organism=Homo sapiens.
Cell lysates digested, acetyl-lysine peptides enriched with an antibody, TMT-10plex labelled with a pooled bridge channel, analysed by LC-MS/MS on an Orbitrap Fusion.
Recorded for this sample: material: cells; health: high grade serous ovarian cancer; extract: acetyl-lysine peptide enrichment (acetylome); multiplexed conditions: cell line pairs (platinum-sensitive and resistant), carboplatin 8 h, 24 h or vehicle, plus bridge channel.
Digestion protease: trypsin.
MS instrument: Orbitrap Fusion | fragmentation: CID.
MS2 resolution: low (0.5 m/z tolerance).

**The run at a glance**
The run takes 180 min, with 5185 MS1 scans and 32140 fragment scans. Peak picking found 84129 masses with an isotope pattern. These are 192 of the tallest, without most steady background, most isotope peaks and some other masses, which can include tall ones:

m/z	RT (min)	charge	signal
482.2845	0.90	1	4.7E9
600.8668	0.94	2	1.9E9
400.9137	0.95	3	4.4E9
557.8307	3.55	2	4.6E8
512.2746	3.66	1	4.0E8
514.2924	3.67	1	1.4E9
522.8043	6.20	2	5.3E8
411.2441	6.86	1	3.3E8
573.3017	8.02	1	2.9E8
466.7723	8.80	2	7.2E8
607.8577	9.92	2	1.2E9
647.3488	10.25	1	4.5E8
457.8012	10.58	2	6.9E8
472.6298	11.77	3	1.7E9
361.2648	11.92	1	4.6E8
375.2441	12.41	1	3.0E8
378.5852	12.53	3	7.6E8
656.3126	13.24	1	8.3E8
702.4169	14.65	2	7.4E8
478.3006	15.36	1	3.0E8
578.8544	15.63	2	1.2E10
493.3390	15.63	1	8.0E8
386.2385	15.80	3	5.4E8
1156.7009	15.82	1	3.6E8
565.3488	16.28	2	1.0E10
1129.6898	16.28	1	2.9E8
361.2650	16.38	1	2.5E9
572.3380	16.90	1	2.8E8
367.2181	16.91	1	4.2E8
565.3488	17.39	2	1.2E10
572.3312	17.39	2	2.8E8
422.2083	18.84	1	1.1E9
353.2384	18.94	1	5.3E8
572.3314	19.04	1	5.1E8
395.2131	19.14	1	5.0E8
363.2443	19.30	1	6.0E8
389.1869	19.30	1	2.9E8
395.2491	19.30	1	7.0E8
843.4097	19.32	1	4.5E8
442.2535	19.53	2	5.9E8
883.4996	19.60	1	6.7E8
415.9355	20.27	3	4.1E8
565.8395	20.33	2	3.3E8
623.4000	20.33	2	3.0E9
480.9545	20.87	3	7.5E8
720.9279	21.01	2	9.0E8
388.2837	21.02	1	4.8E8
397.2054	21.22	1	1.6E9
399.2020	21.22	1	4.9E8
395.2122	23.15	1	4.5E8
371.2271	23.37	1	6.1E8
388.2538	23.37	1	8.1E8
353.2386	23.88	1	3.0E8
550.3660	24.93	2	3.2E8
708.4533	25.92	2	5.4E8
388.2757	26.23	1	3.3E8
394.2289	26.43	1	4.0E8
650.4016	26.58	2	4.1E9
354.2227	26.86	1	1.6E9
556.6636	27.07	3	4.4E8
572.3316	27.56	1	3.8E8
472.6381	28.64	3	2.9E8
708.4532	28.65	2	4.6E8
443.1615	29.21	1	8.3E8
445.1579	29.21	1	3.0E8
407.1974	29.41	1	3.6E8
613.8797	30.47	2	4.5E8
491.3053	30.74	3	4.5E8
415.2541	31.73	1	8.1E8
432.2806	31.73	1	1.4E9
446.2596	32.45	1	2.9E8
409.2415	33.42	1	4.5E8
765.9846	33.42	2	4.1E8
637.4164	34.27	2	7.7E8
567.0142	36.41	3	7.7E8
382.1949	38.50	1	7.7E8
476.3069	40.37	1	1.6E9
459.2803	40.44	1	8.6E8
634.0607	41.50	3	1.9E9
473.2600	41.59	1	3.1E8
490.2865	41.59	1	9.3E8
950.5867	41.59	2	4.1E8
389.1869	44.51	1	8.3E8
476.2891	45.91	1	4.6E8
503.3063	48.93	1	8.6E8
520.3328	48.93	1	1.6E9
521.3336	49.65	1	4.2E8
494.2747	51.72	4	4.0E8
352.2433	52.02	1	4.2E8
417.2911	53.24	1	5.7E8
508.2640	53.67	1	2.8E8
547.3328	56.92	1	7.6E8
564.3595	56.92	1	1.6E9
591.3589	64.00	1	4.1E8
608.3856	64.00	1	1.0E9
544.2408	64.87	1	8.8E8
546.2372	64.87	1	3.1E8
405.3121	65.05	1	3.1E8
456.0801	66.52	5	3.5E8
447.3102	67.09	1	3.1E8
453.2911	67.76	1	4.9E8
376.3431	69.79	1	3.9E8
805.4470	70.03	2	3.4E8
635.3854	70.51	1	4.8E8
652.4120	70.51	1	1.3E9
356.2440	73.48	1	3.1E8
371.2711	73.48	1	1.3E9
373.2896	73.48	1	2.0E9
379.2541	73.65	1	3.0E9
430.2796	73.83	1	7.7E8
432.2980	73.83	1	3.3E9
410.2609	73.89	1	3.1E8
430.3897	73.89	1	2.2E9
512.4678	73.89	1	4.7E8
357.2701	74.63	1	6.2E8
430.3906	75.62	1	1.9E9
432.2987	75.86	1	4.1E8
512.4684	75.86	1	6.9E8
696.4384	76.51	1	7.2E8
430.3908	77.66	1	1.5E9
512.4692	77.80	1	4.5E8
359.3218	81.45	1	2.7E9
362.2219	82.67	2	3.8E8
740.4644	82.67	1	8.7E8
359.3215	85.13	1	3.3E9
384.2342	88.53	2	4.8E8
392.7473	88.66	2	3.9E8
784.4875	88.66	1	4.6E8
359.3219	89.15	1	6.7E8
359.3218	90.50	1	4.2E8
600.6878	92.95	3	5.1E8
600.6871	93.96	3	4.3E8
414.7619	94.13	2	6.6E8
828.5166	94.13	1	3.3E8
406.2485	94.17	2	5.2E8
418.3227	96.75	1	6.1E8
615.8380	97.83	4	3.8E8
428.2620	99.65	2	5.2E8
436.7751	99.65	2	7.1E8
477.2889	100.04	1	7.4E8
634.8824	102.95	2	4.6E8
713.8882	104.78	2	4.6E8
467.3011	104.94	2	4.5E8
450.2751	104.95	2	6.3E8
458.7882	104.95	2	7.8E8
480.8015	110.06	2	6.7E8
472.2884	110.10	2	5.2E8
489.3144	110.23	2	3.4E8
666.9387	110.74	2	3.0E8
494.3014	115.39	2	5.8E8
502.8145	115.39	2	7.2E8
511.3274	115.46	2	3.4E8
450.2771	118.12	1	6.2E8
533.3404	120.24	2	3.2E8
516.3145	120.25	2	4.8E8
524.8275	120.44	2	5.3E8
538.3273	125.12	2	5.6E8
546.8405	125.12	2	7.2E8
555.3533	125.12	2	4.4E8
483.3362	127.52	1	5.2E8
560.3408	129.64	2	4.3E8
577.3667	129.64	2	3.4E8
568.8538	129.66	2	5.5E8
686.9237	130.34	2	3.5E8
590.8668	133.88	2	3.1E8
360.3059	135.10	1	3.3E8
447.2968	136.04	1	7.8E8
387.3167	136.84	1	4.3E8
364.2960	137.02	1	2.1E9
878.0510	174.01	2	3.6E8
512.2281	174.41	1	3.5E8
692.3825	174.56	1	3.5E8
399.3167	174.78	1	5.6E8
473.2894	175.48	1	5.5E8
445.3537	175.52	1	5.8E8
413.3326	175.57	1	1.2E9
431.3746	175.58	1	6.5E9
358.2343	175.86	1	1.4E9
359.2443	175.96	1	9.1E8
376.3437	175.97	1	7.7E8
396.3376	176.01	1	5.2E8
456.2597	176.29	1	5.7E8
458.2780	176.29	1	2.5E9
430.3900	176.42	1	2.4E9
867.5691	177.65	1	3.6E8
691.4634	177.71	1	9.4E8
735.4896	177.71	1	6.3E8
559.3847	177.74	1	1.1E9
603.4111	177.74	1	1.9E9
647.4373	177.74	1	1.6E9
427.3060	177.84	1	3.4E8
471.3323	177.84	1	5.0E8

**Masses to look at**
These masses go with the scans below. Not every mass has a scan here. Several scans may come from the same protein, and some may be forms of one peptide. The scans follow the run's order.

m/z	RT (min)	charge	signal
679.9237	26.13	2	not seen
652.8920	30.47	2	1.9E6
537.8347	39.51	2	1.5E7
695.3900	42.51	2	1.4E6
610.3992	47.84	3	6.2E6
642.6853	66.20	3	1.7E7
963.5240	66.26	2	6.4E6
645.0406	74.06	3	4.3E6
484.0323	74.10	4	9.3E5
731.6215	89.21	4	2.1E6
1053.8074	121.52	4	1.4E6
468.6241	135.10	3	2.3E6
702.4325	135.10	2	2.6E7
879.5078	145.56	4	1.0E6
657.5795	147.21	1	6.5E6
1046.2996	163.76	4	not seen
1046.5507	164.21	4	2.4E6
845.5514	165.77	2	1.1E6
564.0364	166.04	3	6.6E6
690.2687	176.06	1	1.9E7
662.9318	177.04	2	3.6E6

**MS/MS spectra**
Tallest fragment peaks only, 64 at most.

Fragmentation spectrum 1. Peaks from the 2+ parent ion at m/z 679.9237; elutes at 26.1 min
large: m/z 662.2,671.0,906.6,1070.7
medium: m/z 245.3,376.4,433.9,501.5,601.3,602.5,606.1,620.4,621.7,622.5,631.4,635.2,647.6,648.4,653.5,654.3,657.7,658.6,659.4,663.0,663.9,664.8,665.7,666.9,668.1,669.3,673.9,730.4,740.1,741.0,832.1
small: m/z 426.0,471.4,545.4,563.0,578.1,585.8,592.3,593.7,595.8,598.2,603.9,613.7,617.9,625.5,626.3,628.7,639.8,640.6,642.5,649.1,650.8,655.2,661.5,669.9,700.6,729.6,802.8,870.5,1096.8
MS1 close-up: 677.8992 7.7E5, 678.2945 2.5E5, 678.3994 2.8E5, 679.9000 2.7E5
Likeliest peptide: not identified

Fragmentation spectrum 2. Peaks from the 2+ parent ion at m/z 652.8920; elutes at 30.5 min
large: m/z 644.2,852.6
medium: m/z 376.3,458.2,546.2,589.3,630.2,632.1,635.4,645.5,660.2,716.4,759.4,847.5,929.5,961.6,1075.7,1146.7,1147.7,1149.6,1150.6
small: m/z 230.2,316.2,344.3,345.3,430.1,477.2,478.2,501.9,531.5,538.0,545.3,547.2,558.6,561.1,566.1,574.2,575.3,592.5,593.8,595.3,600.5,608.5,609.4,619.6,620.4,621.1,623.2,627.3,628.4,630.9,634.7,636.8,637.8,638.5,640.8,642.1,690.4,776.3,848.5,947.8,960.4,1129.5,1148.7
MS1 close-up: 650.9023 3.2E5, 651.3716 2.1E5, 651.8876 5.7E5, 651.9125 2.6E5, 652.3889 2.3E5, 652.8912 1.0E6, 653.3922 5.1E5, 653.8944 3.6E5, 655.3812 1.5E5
Likeliest peptide: (tmt)-NNMAVK(ac)K(tmt)
How sure: very strong, 99%
Other possibilities: nothing close
Marked peaks: y1 at 376.3, y2 at 546.2, y3 at 645.5, y4 at 716.4, y5 at 847.5, y6 at 961.6, b1 at 344.3, b2 at 458.2, b3 at 589.3, b4 at 660.2, b5 at 759.4, b6 at 929.5, a1 at 316.2, precursor-18(2+) at 644.2, y2 isotope at 547.2, y5 isotope at 848.5

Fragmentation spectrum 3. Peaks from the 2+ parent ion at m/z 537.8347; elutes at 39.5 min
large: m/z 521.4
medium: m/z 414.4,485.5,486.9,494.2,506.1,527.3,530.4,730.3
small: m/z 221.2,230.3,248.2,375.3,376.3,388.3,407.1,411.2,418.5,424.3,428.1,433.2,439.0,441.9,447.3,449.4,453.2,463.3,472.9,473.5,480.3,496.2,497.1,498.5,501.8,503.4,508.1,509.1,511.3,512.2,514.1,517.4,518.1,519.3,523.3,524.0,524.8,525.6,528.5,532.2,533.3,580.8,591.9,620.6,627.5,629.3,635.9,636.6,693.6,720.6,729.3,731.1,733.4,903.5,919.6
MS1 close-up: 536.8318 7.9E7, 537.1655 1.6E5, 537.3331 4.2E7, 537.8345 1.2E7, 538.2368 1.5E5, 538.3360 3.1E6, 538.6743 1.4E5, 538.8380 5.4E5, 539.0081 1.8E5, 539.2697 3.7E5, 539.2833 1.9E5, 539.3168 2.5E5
Likeliest peptide: unknown

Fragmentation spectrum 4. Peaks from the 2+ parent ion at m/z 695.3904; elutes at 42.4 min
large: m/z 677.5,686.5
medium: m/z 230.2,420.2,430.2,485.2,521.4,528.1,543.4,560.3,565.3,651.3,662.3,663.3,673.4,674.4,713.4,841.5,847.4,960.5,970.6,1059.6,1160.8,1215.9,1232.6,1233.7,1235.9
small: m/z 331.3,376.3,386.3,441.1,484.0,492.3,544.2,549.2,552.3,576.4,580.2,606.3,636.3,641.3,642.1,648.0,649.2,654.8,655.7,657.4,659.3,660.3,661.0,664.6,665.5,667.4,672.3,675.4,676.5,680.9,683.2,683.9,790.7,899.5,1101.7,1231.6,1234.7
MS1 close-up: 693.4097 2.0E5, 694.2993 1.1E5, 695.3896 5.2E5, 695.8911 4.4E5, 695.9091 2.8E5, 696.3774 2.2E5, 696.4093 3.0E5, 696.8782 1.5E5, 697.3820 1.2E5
Likeliest peptide: (tmt)-TVLK(ac)QEMNR
How sure: very strong, 99%
Other possibilities: nothing close
Marked peaks: y3 at 420.2, y4 at 549.2, y5 at 677.5, y6 at 847.4, y7 at 960.5, y8 at 1059.6, b1 at 331.3, b2 at 430.2, b3 at 543.4, b4 at 713.4, b5 at 841.5, b6 at 970.6, b7 at 1101.7, y5-18 at 659.3, y8-18(2+) at 521.4, precursor-18(2+) at 686.5, b3 isotope at 544.2

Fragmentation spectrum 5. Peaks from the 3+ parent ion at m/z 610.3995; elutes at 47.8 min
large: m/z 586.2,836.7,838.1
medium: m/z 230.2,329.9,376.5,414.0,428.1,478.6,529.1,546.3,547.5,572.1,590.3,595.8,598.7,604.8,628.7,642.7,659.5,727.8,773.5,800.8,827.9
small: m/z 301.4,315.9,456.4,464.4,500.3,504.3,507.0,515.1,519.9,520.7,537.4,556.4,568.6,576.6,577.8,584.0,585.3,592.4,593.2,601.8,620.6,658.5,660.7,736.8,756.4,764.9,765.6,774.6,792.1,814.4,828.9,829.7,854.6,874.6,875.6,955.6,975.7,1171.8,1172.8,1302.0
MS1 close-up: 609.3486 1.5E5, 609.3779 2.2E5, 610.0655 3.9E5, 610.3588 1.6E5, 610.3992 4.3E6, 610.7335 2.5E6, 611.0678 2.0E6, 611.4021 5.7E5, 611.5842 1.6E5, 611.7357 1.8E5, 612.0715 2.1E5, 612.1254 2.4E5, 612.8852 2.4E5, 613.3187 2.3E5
Likeliest peptide: (tmt)-AK(tmt)PVTTNLK(ac)K(tmt)
How sure: very strong, 99%
Other possibilities: nothing close
Marked peaks: y1 at 376.5, y2 at 546.3, y3 at 659.5, y4 at 773.5, y5 at 874.6, y6 at 975.7, y8 at 1171.8, y9(2+) at 764.9, b2 at 658.5, b2(2+) at 329.9, b4 at 854.6, b4(2+) at 428.1, b5 at 955.6, b5(2+) at 478.6, b8(2+) at 642.7, b9(2+) at 727.8, b4-18 at 836.7, b6-18(2+) at 519.9, b6(2+) or y7-18(2+) at 529.1, y8(2+) or b7(2+) at 586.2, precursor-18(3+) at 604.8, y2 isotope at 547.5, y3 isotope at 660.7, y4 isotope at 774.6, y5 isotope at 875.6, y8 isotope at 1172.8

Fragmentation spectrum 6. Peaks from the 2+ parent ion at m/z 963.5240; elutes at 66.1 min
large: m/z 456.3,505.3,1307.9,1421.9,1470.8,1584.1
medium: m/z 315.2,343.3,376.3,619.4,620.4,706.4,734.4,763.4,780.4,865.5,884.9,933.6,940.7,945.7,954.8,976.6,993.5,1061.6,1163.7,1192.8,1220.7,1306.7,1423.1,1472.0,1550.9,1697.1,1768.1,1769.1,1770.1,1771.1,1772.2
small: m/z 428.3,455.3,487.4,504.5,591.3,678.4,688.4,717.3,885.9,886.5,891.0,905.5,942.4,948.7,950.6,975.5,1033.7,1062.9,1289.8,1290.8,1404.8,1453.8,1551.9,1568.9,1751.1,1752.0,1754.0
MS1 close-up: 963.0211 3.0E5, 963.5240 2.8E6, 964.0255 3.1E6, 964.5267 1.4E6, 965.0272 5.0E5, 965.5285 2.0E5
Likeliest peptide: (tmt)-LIYSGK(ac)QMNDEK(tmt)
How sure: very strong, 99%
Other possibilities: nothing close
Marked peaks: y1 at 376.3, y2 at 505.3, y4 at 734.4, y5 at 865.5, y6 at 993.5, y7 at 1163.7, y8 at 1220.7, y9 at 1307.9, y10 at 1470.8, y11 at 1584.1, b1 at 343.3, b2 at 456.3, b3 at 619.4, b4 at 706.4, b5 at 763.4, b6 at 933.6, b7 at 1061.6, b8 at 1192.8, b9 at 1306.7, b10 at 1421.9, b11 at 1550.9, y2-18 at 487.4, y4-17 at 717.3, y6-18 at 975.5, y6-17 at 976.6, y10-17 at 1453.8, b4-18 at 688.4, b10-17 at 1404.8, a1 at 315.2, a2 at 428.3, a3 at 591.3, a4 at 678.4, a6 at 905.5, a7 at 1033.7, precursor-18(2+) at 954.8, b10 isotope at 1423.1, y10 isotope at 1472.0, b11 isotope at 1551.9

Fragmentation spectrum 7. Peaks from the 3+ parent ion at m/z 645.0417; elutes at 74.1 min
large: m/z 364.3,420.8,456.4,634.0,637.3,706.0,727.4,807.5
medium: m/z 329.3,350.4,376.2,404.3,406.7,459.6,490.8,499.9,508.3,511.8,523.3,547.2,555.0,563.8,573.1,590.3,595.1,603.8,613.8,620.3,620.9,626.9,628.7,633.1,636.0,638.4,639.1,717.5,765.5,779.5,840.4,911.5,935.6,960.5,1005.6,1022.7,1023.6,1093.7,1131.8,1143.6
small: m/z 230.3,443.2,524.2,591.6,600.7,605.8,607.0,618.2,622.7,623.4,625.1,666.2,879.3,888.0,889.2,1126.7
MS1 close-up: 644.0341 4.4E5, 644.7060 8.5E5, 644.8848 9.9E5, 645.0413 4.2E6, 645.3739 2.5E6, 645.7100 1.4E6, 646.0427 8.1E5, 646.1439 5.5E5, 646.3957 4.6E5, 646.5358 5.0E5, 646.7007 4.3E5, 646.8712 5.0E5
Likeliest peptide: (tmt)-NVFHIASQK(ac)NFK(tmt)
How sure: very strong, 99%
Other possibilities: nothing close
Marked peaks: y1 at 376.2, y2 at 523.3, y3 at 637.3, y4 at 807.5, y4(2+) at 404.3, y5 at 935.6, y6 at 1022.7, y6(2+) at 511.8, y7 at 1093.7, y7(2+) at 547.2, y8(2+) at 603.8, b2 at 443.2, b3 at 590.3, b4 at 727.4, b4(2+) at 364.3, b5 at 840.4, b5(2+) at 420.8, b6 at 911.5, b6(2+) at 456.4, b7(2+) at 499.9, b8 at 1126.7, b8(2+) at 563.8, b10(2+) at 706.0, b11(2+) at 779.5, b7-18(2+) at 490.8, b8-18(2+) at 555.0, precursor-18(3+) at 639.1, y2 isotope at 524.2, y3 isotope at 638.4, y6 isotope at 1023.6

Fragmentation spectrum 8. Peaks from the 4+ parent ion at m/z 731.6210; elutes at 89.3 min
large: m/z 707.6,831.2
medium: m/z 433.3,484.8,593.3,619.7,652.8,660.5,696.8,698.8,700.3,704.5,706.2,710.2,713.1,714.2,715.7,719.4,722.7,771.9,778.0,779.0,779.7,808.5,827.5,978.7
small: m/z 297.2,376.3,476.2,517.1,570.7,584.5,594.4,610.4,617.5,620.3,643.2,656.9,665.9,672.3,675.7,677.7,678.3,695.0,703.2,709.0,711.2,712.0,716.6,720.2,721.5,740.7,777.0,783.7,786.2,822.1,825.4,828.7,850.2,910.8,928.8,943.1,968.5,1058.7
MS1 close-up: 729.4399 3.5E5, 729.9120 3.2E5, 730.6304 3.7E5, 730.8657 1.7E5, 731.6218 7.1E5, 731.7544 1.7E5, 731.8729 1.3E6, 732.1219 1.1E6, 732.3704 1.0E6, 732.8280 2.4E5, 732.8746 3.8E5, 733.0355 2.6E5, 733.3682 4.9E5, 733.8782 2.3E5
Likeliest peptide: (tmt)-YLVALGHAYHPEEFVC(cam)SQC(cam)GK(tmt)
How sure: strong, 95%
Other possibilities: nothing close
Marked peaks: y1 at 376.3, y2 at 433.3, y3 at 593.3, y3(2+) at 297.2, y4 at 721.5, y5 at 808.5, y6 at 968.5, y9(2+) at 672.3, b15(2+) at 978.7, b15(3+) at 652.8, b16(2+) at 1058.7, b16(3+) at 706.2, b18(3+) at 778.0, b19(3+) at 831.2, y6(2+) or b11(3+) at 484.8, y3 isotope at 594.4

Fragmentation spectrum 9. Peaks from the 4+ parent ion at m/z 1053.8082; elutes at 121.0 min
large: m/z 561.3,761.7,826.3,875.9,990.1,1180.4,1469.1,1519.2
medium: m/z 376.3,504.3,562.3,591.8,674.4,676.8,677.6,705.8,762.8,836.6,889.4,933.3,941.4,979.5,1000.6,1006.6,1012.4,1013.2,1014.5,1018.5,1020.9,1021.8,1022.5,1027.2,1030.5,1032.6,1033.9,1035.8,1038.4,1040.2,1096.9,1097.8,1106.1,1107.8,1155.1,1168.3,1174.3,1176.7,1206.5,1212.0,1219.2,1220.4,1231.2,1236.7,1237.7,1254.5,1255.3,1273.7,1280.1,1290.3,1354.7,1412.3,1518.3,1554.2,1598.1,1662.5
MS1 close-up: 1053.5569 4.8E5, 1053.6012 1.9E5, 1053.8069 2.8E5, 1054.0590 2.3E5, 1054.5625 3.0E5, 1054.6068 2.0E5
Likeliest peptide: (tmt)-QRPDLGSAQK(ac)GLQ(deam)VDLQSDGAAAEDIVASEQSLGQK(tmt) as its M+1 isotope
How sure: very weak, 35%
Other possibilities: (tmt)-QRPDLGSAQ(deam)K(ac)GLQVDLQSDGAAAEDIVASEQSLGQK(tmt) as its M+1 isotope, very weak, 30%; (tmt)-Q(deam)RPDLGSAQK(ac)GLQVDLQSDGAAAEDIVASEQSLGQK(tmt) as its M+1 isotope, very weak, 25%
Marked peaks for the first candidate: y1 at 376.3, y2 at 504.3, y3 at 561.3, y4 at 674.4, y6 at 889.4, y7 at 1018.5, y9 at 1176.7, y22(2+) at 1231.2, y30(3+) at 1106.1, b9(2+) at 591.8, b10(2+) at 676.8, b13(2+) at 826.3, b14(2+) at 875.9, b15(2+) at 933.3, b16(2+) at 990.1, b18(2+) at 1097.8, b19(2+) at 1155.1, b21(2+) at 1219.2, b22(2+) at 1254.5, b23(2+) at 1290.3, b24(2+) at 1354.7, b25(2+) at 1412.3, b26(2+) at 1469.1, b26(3+) at 979.5, b27(2+) at 1518.3, b28(2+) at 1554.2, b34(3+) at 1236.7, y18-18(2+) or y7-18 at 1000.6, y3 isotope at 562.3

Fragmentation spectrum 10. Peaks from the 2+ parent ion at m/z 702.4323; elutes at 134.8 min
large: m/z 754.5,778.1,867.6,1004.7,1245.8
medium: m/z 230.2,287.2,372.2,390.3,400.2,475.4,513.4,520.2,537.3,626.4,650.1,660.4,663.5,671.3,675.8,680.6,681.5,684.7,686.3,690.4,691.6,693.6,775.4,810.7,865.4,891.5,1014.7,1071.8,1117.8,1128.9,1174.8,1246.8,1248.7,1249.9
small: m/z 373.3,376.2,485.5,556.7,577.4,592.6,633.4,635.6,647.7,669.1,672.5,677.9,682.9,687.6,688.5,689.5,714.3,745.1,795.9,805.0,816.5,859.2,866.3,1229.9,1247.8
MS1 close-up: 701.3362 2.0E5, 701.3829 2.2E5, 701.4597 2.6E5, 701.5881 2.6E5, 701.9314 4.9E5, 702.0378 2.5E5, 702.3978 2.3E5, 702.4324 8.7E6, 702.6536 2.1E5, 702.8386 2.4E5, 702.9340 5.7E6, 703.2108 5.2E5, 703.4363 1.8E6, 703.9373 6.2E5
Likeliest peptide: (tmt)-GILLQLFGGTR
How sure: very strong, 99%
Other possibilities: nothing close
Marked peaks: y4 at 390.3, y5 at 537.3, y6 at 650.1, y7 at 778.1, y8 at 891.5, y9 at 1004.7, y10 at 1117.8, b1 at 287.2, b2 at 400.2, b3 at 513.4, b4 at 626.4, b5 at 754.5, b6 at 867.6, b7 at 1014.7, b8 at 1071.8, b9 at 1128.9, b10 at 1229.9, y5-17 at 520.2, y6-17 at 633.4, a3 at 485.5, a2 or y4-18 at 372.2, precursor-18(2+) at 693.6

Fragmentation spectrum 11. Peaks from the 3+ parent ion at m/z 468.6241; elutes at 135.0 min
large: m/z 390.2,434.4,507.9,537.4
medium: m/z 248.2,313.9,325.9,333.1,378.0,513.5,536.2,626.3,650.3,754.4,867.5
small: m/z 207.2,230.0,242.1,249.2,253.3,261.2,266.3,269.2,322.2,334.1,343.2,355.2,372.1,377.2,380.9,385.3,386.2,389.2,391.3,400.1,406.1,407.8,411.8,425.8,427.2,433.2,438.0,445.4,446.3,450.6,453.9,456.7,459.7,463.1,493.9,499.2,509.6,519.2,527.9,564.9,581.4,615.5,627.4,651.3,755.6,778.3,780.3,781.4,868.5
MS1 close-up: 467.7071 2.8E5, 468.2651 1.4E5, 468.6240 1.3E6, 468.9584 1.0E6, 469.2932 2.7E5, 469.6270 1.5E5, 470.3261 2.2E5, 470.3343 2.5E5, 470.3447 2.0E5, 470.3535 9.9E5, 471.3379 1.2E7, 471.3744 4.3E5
The same neutral mass as scan 10, at another charge and at about the same time. Recurring here: that scan's b3, b4, b5, b6, y4, y5, y6 and y7.
Likeliest peptide: (tmt)-GILLQLFGGTR
How sure: very strong, 99%
Other possibilities: nothing close
Marked peaks: y3 at 333.1, y4 at 390.2, y5 at 537.4, y5(2+) at 269.2, y6 at 650.3, y6(2+) at 325.9, y7 at 778.3, y8(2+) at 446.3, b3 at 513.5, b4 at 626.3, b4(2+) at 313.9, b5 at 754.4, b5(2+) at 378.0, b6 at 867.5, b6(2+) at 434.4, b7(2+) at 507.9, b8(2+) at 536.2, b9(2+) at 564.9, b10(2+) at 615.5, y4 isotope at 391.3, b4 isotope at 627.4, y6 isotope at 651.3, b5 isotope at 755.6, b6 isotope at 868.5

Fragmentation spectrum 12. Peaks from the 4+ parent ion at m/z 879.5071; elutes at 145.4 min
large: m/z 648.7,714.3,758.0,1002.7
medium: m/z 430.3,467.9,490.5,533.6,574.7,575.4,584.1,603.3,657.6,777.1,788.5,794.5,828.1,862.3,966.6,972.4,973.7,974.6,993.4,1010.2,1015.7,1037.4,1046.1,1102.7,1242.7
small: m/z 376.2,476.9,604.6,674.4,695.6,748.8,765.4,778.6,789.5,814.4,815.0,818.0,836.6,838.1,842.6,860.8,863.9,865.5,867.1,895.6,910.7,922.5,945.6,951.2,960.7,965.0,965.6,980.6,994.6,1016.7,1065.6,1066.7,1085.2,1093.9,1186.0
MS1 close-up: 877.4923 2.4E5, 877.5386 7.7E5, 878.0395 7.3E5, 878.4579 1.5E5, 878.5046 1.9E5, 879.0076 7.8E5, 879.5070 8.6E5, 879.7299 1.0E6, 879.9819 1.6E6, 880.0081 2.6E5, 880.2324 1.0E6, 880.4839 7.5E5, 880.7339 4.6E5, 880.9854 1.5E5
Likeliest peptide: no reliable match

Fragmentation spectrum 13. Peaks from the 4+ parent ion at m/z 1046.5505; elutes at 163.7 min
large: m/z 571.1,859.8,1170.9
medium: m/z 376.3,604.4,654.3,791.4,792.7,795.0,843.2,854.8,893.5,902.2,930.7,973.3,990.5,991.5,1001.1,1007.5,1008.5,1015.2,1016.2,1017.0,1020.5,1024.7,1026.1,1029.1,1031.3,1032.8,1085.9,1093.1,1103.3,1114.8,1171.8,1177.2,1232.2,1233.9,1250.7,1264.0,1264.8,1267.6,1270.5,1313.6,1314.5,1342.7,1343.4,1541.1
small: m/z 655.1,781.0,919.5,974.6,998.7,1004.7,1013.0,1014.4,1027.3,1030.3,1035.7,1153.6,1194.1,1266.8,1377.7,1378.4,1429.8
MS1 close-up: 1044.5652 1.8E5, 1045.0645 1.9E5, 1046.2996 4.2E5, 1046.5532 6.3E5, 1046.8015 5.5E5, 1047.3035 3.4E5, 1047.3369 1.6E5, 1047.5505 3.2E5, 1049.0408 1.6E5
Likeliest peptide: (tmt)-LFNPNDDGK(tmt)EEPPTTLLWVQYYLAQHYDK(tmt) as its M+1 isotope
How sure: very weak, 25%
Other possibilities: (tmt)-LFNPN(deam)DDGK(tmt)EEPPTTLLWVQYYLAQHYDK(tmt), very weak, 20%; (tmt)-LFNPNDDGK(tmt)EEPPTTLLWVQ(deam)YYLAQHYDK(tmt), very weak, 10%; anything else, weak, 45%
Marked peaks for the first candidate: y1 at 376.3, y3 at 654.3, y4 at 791.4, y5 at 919.5, y6 at 990.5, y8 at 1266.8, y9 at 1429.8, y15(2+) at 1085.9, y21(2+) at 1541.1, b3 at 604.4, b6 at 930.7, b10(2+) at 795.0, b14(2+) at 1007.5, b17(2+) at 1170.9, b19(2+) at 1313.6, b20(2+) at 1377.7, b26(3+) at 1177.2, y3 isotope at 655.1, y6 isotope at 991.5

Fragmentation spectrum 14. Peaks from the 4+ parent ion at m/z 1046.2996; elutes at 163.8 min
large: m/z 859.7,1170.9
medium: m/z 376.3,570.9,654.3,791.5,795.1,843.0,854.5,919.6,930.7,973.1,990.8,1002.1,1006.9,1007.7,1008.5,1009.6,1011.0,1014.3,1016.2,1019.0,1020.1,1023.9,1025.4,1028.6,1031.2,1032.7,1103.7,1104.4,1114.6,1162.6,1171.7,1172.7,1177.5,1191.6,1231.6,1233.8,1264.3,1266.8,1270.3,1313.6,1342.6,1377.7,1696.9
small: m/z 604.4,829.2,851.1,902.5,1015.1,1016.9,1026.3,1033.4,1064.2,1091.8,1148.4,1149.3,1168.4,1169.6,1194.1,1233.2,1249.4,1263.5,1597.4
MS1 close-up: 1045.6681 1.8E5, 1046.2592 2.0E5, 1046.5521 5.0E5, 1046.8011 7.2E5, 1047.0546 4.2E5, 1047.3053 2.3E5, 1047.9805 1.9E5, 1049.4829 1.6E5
Likeliest peptide: (tmt)-LFNPNDDGK(tmt)EEPPTTLLWVQYYLAQHYDK(tmt)
How sure: very strong, 99%
Other possibilities: nothing close
Marked peaks: y1 at 376.3, y3 at 654.3, y4 at 791.5, y5 at 919.6, y6 at 990.8, y7 at 1103.7, y8 at 1266.8, y11(2+) at 829.2, y18(2+) at 1233.2, b3 at 604.4, b6 at 930.7, b10(2+) at 795.1, b11(2+) at 859.7, b16(2+) at 1114.6, b17(2+) at 1170.9, b19(2+) at 1313.6, b20(2+) at 1377.7, b7-17 at 1028.6

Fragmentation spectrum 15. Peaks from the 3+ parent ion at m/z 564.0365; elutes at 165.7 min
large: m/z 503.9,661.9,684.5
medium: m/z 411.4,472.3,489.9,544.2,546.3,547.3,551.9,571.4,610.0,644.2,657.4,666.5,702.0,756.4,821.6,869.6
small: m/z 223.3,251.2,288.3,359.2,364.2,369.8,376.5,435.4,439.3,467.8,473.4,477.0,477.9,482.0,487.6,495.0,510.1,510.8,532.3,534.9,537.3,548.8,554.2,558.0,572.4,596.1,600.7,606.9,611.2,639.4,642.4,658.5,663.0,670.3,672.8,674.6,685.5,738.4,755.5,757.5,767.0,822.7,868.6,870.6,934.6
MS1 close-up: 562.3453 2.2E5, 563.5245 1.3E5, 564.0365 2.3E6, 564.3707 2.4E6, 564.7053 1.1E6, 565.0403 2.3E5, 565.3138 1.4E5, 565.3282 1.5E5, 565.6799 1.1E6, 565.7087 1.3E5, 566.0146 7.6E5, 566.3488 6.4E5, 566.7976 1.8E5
Likeliest peptide: (tmt)-ILGGSVLHLVLALR
How sure: very strong, 99%
Other possibilities: nothing close
Marked peaks: y2 at 288.3, y3 at 359.2, y4 at 472.3, y5 at 571.4, y6 at 684.5, y7 at 821.6, y7(2+) at 411.4, y8 at 934.6, y8(2+) at 467.8, y13(2+) at 674.6, b5 at 657.4, b6 at 756.4, b7 at 869.6, b7(2+) at 435.4, b8(2+) at 503.9, b10(2+) at 610.0, b12(2+) at 702.0, b5-18 at 639.4, b6-18 at 738.4, b11(2+) or y6-18 at 666.5, y4 isotope at 473.4, y5 isotope at 572.4, b5 isotope at 658.5, y6 isotope at 685.5, b6 isotope at 757.5, y7 isotope at 822.7, b7 isotope at 870.6

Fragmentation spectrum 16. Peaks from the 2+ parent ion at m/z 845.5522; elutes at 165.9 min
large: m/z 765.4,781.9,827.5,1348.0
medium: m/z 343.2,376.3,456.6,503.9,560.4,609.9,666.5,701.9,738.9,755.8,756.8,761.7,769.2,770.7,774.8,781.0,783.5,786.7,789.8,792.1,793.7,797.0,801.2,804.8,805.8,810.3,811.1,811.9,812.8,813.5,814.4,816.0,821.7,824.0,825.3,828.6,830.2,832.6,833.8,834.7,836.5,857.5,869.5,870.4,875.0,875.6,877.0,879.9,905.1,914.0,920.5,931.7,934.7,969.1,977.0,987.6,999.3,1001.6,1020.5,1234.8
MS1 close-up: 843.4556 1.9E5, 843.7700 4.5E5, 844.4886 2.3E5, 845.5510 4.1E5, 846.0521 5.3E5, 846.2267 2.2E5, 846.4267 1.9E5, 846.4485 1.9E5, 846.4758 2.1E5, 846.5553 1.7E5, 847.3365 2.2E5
Same neutral mass as scan 15, in a different charge state and at about the same time. Shared peaks include scan 15's b7, y7 and y8.
Likeliest peptide: (tmt)-ILGGSVLHLVLALR
How sure: very strong, 99%
Other possibilities: nothing close
Marked peaks: y7 at 821.7, y8 at 934.7, y12 at 1234.8, y13 at 1348.0, b1 at 343.2, b2 at 456.6, b7 at 869.5, y6-18 or b11(2+) at 666.5, precursor-18(2+) at 836.5

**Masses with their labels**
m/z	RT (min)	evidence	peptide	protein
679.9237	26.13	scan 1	not assigned	-
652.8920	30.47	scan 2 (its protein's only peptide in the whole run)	(tmt)-NNMAVK(ac)K(tmt)	CEBPG (rests on one peptide)
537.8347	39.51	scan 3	not assigned	-
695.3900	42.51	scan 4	(tmt)-TVLK(ac)QEMNR	NAA15
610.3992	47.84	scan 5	(tmt)-AK(tmt)PVTTNLK(ac)K(tmt)	RBIS
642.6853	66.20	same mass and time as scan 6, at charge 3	(tmt)-LIYSGK(ac)QMNDEK(tmt)	NEDD8
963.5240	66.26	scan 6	(tmt)-LIYSGK(ac)QMNDEK(tmt)	NEDD8
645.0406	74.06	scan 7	(tmt)-NVFHIASQK(ac)NFK(tmt)	RBIS
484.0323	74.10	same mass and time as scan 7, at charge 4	(tmt)-NVFHIASQK(ac)NFK(tmt)	RBIS
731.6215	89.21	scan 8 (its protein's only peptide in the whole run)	(tmt)-YLVALGHAYHPEEFVC(cam)SQC(cam)GK(tmt)	PDLIM7 (rests on one peptide)
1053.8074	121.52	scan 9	(tmt)-QRPDLGSAQK(ac)GLQ(deam)VDLQSDGAAAEDIVASEQSLGQK(tmt) as its M+1 isotope (uncertain)	MCM4
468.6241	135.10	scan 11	(tmt)-GILLQLFGGTR	MCM4
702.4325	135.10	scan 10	(tmt)-GILLQLFGGTR	MCM4
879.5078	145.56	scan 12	not assigned	-
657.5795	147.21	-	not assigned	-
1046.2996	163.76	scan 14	(tmt)-LFNPNDDGK(tmt)EEPPTTLLWVQYYLAQHYDK(tmt)	NAA15
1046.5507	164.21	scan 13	(tmt)-LFNPNDDGK(tmt)EEPPTTLLWVQYYLAQHYDK(tmt) as its M+1 isotope (only a guess)	NAA15, if the peptide is right
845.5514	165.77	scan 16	(tmt)-ILGGSVLHLVLALR	NEDD8
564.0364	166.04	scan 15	(tmt)-ILGGSVLHLVLALR	NEDD8
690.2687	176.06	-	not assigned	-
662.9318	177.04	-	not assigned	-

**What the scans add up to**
- Scans 4 and 14: 2 peptides of N-alpha-acetyltransferase 15, NatA auxiliary subunit (NAA15, Q9BXJ9). These scans cover residues 358-386 and 732-740 of its 866 residues. Scan 13 may belong here too.
- Scans 5 and 7: 2 peptides of Ribosomal biogenesis factor (RBIS, Q8N0T1). These scans cover residues 13-24 and 29-38 of its 100 residues.
- Scans 6, 15 and 16: 2 peptides of Ubiquitin-like protein NEDD8 (NEDD8, Q15843). These scans cover residues 43-54 and 61-74 of its 81 residues.
- Scans 9, 10 and 11: 2 peptides of DNA replication licensing factor MCM4 (MCM4, P33991). These scans cover residues 114-149 and 479-489 of its 863 residues.